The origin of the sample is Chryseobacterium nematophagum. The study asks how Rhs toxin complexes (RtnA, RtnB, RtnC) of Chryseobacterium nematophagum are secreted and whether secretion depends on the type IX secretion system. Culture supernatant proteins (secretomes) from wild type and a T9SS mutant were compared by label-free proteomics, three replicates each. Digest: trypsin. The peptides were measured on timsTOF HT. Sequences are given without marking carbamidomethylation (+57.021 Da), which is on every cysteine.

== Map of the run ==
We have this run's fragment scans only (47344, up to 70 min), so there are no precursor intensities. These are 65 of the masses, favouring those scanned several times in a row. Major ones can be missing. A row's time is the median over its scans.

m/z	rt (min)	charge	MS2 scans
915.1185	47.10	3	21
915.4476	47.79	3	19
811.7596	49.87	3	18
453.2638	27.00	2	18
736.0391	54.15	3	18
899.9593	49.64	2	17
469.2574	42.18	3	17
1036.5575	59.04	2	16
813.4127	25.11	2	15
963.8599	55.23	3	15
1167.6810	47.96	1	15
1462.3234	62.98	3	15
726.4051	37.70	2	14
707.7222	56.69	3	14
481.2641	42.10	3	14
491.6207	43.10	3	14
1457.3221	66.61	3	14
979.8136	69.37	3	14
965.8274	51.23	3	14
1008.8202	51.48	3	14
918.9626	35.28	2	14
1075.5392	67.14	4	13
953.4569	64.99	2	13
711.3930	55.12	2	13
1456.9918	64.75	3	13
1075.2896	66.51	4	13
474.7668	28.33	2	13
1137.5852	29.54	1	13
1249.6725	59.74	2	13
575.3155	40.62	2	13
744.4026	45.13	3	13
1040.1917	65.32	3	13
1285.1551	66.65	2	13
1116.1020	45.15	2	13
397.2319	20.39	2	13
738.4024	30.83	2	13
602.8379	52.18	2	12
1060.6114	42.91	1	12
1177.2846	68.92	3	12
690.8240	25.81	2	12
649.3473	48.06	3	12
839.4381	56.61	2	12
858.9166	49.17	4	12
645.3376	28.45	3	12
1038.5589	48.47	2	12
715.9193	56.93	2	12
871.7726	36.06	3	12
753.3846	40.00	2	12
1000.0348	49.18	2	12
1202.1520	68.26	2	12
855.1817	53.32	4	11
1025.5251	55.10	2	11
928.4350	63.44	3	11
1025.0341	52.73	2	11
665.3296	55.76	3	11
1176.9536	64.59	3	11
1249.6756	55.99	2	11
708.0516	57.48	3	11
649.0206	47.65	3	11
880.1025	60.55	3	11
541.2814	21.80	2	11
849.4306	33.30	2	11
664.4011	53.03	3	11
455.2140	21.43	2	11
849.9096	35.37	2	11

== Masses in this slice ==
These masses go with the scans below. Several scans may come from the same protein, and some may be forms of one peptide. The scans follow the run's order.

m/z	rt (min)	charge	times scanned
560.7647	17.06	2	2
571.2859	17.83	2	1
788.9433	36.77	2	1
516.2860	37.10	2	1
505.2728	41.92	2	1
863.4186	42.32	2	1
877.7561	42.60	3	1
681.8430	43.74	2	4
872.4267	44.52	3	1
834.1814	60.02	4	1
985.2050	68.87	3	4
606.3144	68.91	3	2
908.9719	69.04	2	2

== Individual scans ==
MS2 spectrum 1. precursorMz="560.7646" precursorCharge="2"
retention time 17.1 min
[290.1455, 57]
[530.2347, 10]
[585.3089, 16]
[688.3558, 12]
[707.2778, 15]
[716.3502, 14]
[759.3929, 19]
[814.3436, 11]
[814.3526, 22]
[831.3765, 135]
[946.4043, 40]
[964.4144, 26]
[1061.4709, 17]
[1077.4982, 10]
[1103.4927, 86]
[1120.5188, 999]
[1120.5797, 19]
Peak labels: 290.15 -> y2, 707.28 -> y6, 964.41 -> y9, 585.31 -> b6, 716.35 -> b7, 831.38 -> b8, 946.40 -> b9, 814.35 -> b8-NH3, 688.36 -> a7, 1120.52 -> precursor
Ranking:
#1 RGTVNGMDDR	99%
From: Elongation factor G (fusA, A0A3M7LG00)

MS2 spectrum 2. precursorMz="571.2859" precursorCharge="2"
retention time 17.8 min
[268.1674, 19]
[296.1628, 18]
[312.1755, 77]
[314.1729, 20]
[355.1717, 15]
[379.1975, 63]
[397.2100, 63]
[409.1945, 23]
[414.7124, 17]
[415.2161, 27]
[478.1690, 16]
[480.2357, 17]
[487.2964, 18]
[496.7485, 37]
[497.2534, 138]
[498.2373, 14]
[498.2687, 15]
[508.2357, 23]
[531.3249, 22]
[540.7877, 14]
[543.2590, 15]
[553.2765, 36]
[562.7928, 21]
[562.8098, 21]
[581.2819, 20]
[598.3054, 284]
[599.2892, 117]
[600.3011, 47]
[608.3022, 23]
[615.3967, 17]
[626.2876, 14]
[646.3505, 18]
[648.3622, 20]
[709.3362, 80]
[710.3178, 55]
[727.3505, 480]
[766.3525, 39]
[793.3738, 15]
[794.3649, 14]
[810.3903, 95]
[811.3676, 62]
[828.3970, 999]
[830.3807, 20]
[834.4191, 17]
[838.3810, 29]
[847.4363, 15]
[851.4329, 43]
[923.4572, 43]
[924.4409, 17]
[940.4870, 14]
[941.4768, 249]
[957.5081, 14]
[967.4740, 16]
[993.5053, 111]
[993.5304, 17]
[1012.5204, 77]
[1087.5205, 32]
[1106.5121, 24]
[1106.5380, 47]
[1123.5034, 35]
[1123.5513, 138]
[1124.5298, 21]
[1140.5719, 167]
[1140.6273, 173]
Peak labels: 312.18 -> y2, 497.25 -> y4, 598.31 -> y5, 727.35 -> y6, 828.40 -> y7, 941.48 -> y8, 1012.52 -> y9, 314.17 -> b3, 415.22 -> b4, 830.38 -> b8, 409.19 -> y3-NH3, 480.24 -> y4-NH3, 581.28 -> y5-NH3, 709.34 -> y6-H2O, 710.32 -> y6-NH3, 355.17 -> y6-H2O²⁺, 810.39 -> y7-H2O, 811.37 -> y7-NH3, 923.46 -> y8-H2O, 924.44 -> y8-NH3, 296.16 -> b3-H2O, 397.21 -> b4-H2O
Ranking:
#1 EALTQ(+0.98)TANHR	95%
From: Elongation factor G (fusA, A0A3M7LG00)

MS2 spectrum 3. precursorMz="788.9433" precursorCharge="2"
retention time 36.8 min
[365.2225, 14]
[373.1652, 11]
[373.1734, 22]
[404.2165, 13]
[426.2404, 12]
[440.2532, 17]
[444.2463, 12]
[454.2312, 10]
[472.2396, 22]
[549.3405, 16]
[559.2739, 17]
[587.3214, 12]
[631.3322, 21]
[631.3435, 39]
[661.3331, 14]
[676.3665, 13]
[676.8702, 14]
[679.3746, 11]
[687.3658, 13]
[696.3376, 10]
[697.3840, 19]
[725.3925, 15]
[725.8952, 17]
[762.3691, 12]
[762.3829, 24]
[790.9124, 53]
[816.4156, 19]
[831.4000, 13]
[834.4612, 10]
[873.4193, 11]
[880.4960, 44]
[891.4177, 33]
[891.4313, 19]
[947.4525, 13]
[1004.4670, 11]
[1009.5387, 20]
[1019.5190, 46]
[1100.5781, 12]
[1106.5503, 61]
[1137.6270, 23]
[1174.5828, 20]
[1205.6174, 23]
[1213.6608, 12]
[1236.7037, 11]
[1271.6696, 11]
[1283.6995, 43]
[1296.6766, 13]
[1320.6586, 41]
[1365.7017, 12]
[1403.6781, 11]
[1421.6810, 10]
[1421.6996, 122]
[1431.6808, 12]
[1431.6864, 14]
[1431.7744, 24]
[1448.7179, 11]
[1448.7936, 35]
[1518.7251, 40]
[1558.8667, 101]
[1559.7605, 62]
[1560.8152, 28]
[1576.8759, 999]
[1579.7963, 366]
Peak labels: 365.22 -> y3, 549.34 -> y5, 880.50 -> y8, 1009.54 -> y9, 1137.63 -> y10, 1236.70 -> y11, 676.37 -> y12²⁺, 1448.79 -> y13, 440.25 -> b4, 697.38 -> b6, 1283.70 -> b12, 1431.77 -> y13-NH3, 679.37 -> b6-H2O, 1576.88 -> precursor, 676.87 -> y12²⁺ isotope
Ranking:
#1 KPDVKEPFSALAFK	90%
From: Elongation factor G (fusA, A0A3M7LG00)

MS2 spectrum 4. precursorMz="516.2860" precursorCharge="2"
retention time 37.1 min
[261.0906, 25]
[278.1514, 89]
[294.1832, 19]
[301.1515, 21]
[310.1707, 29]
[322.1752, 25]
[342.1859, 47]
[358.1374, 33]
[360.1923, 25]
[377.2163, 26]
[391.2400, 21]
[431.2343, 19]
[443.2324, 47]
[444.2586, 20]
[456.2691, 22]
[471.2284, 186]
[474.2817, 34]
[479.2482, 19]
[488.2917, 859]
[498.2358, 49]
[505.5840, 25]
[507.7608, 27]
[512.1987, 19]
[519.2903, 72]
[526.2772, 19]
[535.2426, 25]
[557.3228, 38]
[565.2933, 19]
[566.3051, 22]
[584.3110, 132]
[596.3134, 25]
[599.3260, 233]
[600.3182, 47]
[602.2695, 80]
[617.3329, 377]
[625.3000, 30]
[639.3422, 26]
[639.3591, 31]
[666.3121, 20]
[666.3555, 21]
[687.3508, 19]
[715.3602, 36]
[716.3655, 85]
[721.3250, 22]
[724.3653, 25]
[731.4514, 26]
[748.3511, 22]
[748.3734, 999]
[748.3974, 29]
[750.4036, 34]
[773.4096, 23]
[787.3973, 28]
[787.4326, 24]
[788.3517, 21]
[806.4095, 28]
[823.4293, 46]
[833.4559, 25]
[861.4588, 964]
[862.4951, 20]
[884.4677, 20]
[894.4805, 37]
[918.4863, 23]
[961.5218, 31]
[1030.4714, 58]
Peak labels: 278.15 -> y2, 391.24 -> y3, 488.29 -> y4, 617.33 -> y5, 748.37 -> y6, 861.46 -> y7, 431.23 -> y7²⁺, 599.33 -> y5-H2O, 261.09 -> ME internal, 342.19 -> PIM internal, 471.23 -> IMEP internal
Ranking:
#1 AVIMEPIMK	99%
From: Elongation factor G (fusA, A0A3M7LG00)

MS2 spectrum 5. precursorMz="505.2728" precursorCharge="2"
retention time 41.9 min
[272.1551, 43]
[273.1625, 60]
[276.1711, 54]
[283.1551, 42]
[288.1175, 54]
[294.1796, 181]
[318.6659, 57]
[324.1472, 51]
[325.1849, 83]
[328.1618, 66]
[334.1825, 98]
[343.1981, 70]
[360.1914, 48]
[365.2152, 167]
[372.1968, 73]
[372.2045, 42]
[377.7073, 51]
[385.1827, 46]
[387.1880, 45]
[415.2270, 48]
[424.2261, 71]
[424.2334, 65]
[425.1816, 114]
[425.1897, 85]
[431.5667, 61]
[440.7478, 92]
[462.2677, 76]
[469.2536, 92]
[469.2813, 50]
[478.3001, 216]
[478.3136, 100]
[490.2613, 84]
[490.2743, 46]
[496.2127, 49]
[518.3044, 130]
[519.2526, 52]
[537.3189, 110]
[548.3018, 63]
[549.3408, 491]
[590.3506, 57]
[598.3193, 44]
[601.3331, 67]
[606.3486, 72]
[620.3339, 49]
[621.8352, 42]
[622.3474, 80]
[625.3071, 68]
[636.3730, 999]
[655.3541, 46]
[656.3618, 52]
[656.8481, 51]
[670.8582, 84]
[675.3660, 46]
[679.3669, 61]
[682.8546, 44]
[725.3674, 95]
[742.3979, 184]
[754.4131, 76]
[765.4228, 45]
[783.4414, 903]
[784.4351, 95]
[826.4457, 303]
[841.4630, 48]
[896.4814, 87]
Peak labels: 294.18 -> y2, 365.22 -> y3, 478.30 -> y4, 549.34 -> y5, 636.37 -> y6, 783.44 -> y7, 440.75 -> y8²⁺, 276.17 -> y2-H2O, 765.42 -> y7-H2O, 343.20 -> SALA internal
Ranking:
#1 EPFSALAFK	99%
From: Elongation factor G (fusA, A0A3M7LG00)

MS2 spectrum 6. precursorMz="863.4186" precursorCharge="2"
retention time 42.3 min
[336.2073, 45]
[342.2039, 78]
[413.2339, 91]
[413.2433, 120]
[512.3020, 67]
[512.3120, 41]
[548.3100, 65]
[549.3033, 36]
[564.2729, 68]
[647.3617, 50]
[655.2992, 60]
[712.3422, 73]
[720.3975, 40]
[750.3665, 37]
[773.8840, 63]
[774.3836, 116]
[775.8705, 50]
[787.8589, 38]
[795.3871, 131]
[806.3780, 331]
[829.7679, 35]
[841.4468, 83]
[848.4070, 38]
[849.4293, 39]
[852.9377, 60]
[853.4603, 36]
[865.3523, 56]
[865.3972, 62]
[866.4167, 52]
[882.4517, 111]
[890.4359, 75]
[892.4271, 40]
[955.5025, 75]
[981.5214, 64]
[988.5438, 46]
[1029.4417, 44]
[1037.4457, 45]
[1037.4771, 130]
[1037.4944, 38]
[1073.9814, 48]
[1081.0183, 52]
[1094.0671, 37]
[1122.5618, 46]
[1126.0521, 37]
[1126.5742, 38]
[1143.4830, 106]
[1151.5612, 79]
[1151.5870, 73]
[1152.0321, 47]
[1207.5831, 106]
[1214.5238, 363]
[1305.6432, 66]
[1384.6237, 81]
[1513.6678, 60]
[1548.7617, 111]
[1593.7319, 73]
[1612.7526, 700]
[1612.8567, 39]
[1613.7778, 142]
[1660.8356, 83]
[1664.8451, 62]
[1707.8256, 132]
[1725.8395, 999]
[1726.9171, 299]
Peak labels: 750.37 -> y6, 865.40 -> y7, 1143.48 -> y9, 1214.52 -> y10, 1384.62 -> y12, 1513.67 -> y13, 1612.75 -> y14, 342.20 -> b3, 413.24 -> b4, 512.31 -> b5
Ranking:
#1 LVEAVADYDETLMEK	99%
From: Elongation factor G (fusA, A0A3M7LG00)
Likely co-fragmented peptide: VVHDNFGIVEGLM(+15.99)TTVHATTATQK [z=3] - 712.34 -> b6, 882.45 -> b8, 981.52 -> b9, 1305.64 -> y12

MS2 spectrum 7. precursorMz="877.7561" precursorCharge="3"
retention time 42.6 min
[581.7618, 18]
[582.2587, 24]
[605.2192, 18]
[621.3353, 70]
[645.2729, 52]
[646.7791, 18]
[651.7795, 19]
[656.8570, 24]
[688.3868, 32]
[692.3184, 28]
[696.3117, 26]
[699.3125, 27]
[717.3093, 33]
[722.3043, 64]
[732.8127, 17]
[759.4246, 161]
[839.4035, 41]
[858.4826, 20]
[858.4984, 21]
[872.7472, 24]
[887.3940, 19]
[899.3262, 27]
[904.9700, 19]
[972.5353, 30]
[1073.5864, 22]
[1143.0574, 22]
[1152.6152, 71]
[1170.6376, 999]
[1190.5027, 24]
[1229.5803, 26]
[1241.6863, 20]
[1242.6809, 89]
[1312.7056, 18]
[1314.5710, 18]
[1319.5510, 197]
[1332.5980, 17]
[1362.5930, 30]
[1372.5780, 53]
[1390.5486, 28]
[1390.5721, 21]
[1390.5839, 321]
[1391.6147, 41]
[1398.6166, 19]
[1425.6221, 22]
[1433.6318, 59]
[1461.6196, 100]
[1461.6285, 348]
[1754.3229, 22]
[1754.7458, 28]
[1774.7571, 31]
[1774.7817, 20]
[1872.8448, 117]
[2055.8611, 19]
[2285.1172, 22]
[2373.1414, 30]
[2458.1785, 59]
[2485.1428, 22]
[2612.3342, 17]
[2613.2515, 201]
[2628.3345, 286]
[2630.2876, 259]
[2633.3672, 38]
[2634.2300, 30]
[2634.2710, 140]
Peak labels: 688.39 -> y6, 759.42 -> y7, 858.50 -> y8, 972.54 -> y9, 1073.59 -> y10, 1170.64 -> y11, 1241.69 -> y12, 621.34 -> y12²⁺, 1312.71 -> y13, 656.86 -> y13²⁺, 2285.12 -> y20, 1143.06 -> y20²⁺, 1190.50 -> b10, 1319.55 -> b11, 1390.58 -> b12, 1461.62 -> b13, 887.39 -> b16²⁺, 1872.84 -> b17, 2485.14 -> b23, 1152.62 -> y11-H2O, 605.22 -> b6-H2O, 1372.58 -> b12-H2O, 722.30 -> b13-H2O²⁺, 2055.86 -> b19-NH3, 1362.59 -> a12, 1433.63 -> a13
Ranking:
#1 ATSSM(+15.99)EFEKYEAAPTNVAEEVIAK	90%
From: Elongation factor G (fusA, A0A3M7LG00)

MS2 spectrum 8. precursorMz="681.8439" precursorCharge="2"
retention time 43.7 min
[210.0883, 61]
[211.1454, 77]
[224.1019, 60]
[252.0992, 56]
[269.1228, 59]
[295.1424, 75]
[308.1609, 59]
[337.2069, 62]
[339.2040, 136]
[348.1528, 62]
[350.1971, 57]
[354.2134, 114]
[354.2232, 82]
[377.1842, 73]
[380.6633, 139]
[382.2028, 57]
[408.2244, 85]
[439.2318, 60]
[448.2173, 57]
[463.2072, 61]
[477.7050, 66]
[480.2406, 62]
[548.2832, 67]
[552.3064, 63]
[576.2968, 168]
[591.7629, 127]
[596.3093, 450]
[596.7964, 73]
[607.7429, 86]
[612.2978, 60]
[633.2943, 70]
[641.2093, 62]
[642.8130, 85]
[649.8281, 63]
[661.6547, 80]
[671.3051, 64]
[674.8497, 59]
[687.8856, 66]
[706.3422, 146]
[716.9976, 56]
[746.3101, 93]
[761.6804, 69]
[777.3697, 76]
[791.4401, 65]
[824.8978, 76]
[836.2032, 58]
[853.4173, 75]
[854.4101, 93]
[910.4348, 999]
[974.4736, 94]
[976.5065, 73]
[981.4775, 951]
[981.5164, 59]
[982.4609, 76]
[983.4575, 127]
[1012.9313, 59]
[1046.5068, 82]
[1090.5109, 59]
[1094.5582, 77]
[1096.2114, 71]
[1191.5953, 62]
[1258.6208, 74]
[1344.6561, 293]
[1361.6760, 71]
Peak labels: 706.34 -> y6, 853.42 -> y7, 910.43 -> y8, 981.48 -> y9, 1094.56 -> y10, 1191.60 -> y11, 596.31 -> y11²⁺, 269.12 -> b3, 382.20 -> b4, 252.10 -> b3-NH3, 354.21 -> a4, 211.15 -> PL internal, 339.20 -> GPLA internal
Ranking:
#1 NGPLAGFEVEAMK	99%
From: Elongation factor G (fusA, A0A3M7LG00)

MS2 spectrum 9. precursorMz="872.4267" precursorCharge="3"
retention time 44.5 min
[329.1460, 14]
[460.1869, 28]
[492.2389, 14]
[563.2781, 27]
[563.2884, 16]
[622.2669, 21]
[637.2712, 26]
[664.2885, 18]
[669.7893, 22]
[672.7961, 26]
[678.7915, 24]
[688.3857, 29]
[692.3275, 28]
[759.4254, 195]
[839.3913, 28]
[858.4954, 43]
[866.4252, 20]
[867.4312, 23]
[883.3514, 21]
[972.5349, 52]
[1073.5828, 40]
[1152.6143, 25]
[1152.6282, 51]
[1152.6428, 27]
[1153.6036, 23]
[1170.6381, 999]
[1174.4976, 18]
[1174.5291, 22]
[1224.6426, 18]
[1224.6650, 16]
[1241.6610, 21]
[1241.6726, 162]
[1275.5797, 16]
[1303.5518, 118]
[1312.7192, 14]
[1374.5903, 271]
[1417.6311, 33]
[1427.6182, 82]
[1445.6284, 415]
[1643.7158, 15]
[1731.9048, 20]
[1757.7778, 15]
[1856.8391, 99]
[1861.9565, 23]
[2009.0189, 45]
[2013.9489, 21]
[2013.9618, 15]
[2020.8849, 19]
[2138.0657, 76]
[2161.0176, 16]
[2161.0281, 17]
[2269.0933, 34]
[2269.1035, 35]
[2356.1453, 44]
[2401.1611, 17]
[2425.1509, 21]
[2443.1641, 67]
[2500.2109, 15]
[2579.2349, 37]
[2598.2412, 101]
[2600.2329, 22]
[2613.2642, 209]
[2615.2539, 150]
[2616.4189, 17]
Against scan 7, the neutral mass is about 15.99 Da lighter. Recurring here: scan 7's y6, y7, y8, y9, y10, y11, y12 and y13. Moved by the same mass: that scan's b10 to 1174.50, b11 to 1303.55, b12 to 1374.59, b13 to 1445.63, b17 to 1856.84.
Peak labels: 688.39 -> y6, 759.43 -> y7, 858.50 -> y8, 972.53 -> y9, 1073.58 -> y10, 1170.64 -> y11, 1241.67 -> y12, 1312.72 -> y13, 1861.96 -> y17, 2009.02 -> y18, 2138.07 -> y19, 2269.10 -> y20, 2356.15 -> y21, 2443.16 -> y22, 883.35 -> b8, 1174.50 -> b10, 1303.55 -> b11, 1374.59 -> b12, 1445.63 -> b13, 1643.72 -> b15, 1757.78 -> b16, 1856.84 -> b17, 1152.63 -> y11-H2O, 1153.60 -> y11-NH3, 1224.64 -> y12-NH3, 2425.15 -> y22-H2O, 329.15 -> b4-H2O, 460.19 -> b5-H2O, 678.79 -> b12-H2O²⁺, 1427.62 -> b13-H2O, 1417.63 -> a13, 866.43 -> precursor-H2O³⁺, 2615.25 -> precursor
Ranking:
#1 ATSSMEFEKYEAAPTNVAEEVIAK	99%
From: Elongation factor G (fusA, A0A3M7LG00)

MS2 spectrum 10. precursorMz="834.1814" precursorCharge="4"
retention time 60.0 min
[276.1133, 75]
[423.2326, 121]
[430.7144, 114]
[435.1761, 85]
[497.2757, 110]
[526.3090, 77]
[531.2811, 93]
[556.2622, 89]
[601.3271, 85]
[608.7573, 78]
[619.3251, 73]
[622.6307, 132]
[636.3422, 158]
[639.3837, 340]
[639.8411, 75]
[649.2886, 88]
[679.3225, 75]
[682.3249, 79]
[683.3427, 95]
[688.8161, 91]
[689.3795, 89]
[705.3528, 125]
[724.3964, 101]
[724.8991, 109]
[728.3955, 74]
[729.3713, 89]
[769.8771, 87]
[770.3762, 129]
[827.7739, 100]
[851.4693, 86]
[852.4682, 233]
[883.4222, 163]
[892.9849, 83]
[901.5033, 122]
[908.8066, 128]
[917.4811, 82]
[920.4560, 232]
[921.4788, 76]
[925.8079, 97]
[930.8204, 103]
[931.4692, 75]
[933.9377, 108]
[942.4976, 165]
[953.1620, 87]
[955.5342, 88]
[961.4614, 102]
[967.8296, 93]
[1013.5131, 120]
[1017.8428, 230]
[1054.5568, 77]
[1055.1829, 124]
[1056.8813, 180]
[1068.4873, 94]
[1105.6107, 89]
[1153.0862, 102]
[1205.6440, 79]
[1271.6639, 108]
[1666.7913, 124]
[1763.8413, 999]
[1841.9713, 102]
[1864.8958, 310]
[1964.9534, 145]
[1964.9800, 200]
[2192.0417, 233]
Peak labels: 1666.79 -> y14, 556.26 -> y14³⁺, 1763.84 -> y15, 1864.90 -> y16, 2192.04 -> y19, 1153.09 -> y20²⁺, 930.82 -> y24³⁺, 1055.18 -> y27³⁺, 1271.66 -> b11, 636.34 -> b11²⁺
Ranking:
#1 AVIMEPIM(+15.99)KLEVVTPEEYMGDIVGDLNRR	45%
#2 AVIM(+15.99)EPIMKLEVVTPEEYMGDIVGDLNRR	45%
Localization is not certain.
From: Elongation factor G (fusA, A0A3M7LG00)

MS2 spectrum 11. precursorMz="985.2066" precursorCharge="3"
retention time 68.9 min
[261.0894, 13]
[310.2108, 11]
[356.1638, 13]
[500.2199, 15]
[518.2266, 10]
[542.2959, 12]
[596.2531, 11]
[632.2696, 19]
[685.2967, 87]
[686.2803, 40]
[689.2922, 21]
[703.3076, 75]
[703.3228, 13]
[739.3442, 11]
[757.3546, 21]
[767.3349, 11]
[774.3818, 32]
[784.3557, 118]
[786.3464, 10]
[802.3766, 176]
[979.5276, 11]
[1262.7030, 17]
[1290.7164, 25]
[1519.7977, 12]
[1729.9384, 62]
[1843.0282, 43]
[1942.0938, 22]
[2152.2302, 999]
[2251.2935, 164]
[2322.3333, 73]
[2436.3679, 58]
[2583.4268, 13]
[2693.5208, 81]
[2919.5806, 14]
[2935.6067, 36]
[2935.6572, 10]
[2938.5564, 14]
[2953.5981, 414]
Peak labels: 1262.70 -> y11, 1519.80 -> y14, 1729.94 -> y16, 1843.03 -> y17, 1942.09 -> y18, 2152.23 -> y20, 2251.29 -> y21, 2322.33 -> y22, 2436.37 -> y23, 1290.72 -> y25²⁺, 2693.52 -> y26, 261.09 -> b2, 518.23 -> b5, 632.27 -> b6, 703.31 -> b7, 802.38 -> b8, 356.16 -> b3-H2O, 500.22 -> b5-H2O, 685.30 -> b7-H2O, 686.28 -> b7-NH3, 784.36 -> b8-H2O, 774.38 -> a8, 979.53 -> precursor-NH3³⁺, 2953.60 -> precursor, 310.21 -> VPI internal
Ranking:
#1 EMLGSNAVPIVLPIGAEEDFKGVVDLIK	90%
From: Elongation factor G (fusA, A0A3M7LG00)

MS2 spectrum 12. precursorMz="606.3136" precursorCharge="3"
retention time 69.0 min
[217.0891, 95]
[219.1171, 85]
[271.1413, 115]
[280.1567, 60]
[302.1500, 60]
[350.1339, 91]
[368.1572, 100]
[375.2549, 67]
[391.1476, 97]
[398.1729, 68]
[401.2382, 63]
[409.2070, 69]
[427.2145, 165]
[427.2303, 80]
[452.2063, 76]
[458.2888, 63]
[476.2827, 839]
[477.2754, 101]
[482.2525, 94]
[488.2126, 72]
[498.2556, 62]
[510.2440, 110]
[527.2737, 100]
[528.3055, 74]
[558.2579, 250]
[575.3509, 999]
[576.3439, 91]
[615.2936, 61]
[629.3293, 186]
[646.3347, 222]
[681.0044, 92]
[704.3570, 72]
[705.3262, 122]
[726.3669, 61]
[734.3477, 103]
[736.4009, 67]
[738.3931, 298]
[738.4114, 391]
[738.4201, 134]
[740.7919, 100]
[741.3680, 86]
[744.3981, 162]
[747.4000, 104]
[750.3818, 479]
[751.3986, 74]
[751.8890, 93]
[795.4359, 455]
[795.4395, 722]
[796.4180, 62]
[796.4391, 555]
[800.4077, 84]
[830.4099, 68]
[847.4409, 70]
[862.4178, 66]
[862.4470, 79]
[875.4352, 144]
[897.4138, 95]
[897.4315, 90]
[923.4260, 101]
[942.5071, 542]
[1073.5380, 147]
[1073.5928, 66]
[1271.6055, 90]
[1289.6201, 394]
Peak labels: 476.28 -> y4, 575.35 -> y5, 738.41 -> y6, 795.44 -> y7, 942.51 -> y8, 1073.54 -> y9, 1289.62 -> y11, 750.38 -> y13²⁺, 219.12 -> b2, 744.40 -> b7, 875.44 -> b8, 1271.61 -> y11-H2O, 741.37 -> y13-H2O²⁺, 847.44 -> a8, 401.24 -> VTSL internal, 558.26 -> PLSEM internal, 705.33 -> PLSEMF internal
Ranking:
#1 AFVPLSEMFGYVTSLR	99%
From: Elongation factor G (fusA, A0A3M7LG00)

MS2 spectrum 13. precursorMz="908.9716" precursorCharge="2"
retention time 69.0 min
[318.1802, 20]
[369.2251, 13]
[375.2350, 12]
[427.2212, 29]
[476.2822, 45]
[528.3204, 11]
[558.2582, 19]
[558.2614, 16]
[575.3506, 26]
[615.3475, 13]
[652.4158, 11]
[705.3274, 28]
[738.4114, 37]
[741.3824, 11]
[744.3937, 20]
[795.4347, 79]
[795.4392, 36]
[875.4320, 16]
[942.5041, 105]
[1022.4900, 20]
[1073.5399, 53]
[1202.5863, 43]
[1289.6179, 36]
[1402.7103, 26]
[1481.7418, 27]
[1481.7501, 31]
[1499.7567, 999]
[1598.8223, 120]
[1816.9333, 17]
The same neutral mass as scan 12, at another charge and at about the same time. Recurring here: that scan's b8, y4, y5, y6, y7, y8, y9 and y11.
Peak labels: 375.24 -> y3, 476.28 -> y4, 575.35 -> y5, 738.41 -> y6, 795.43 -> y7, 942.50 -> y8, 1073.54 -> y9, 1202.59 -> y10, 1289.62 -> y11, 1402.71 -> y12, 1499.76 -> y13, 1598.82 -> y14, 318.18 -> b3, 528.32 -> b5, 615.35 -> b6, 744.39 -> b7, 875.43 -> b8, 1481.74 -> y13-H2O, 741.38 -> y13-H2O²⁺, 1816.93 -> precursor, 427.22 -> PLSE internal, 558.26 -> PLSEM internal, 705.33 -> PLSEMF internal
Ranking:
#1 AFVPLSEMFGYVTSLR	99%
From: Elongation factor G (fusA, A0A3M7LG00)

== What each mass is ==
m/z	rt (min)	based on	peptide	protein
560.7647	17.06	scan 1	RGTVNGMDDR	fusA
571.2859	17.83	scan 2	EALTQ(+0.98)TANHR	fusA
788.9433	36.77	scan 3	KPDVKEPFSALAFK	fusA
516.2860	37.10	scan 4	AVIMEPIMK	fusA
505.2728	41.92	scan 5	EPFSALAFK	fusA
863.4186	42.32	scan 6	LVEAVADYDETLMEK	fusA
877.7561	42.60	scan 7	ATSSM(+15.99)EFEKYEAAPTNVAEEVIAK	fusA
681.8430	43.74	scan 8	NGPLAGFEVEAMK	fusA
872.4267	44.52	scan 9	ATSSMEFEKYEAAPTNVAEEVIAK	fusA
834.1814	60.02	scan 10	AVIMEPIM(+15.99)KLEVVTPEEYMGDIVGDLNRR (site uncertain)	fusA
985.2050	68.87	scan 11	EMLGSNAVPIVLPIGAEEDFKGVVDLIK	fusA
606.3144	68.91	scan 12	AFVPLSEMFGYVTSLR	fusA
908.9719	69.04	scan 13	AFVPLSEMFGYVTSLR	fusA

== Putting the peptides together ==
- Scans 1, 2, 3, 4, 5, 6, 7, 8, 9, 10, 11, 12 and 13: 11 peptides of Elongation factor G (fusA, A0A3M7LG00). These scans cover residues 164-191, 226-240, 314-327, 496-505, 564-576, 611-649, 657-672 and 679-702 of its 705 residues.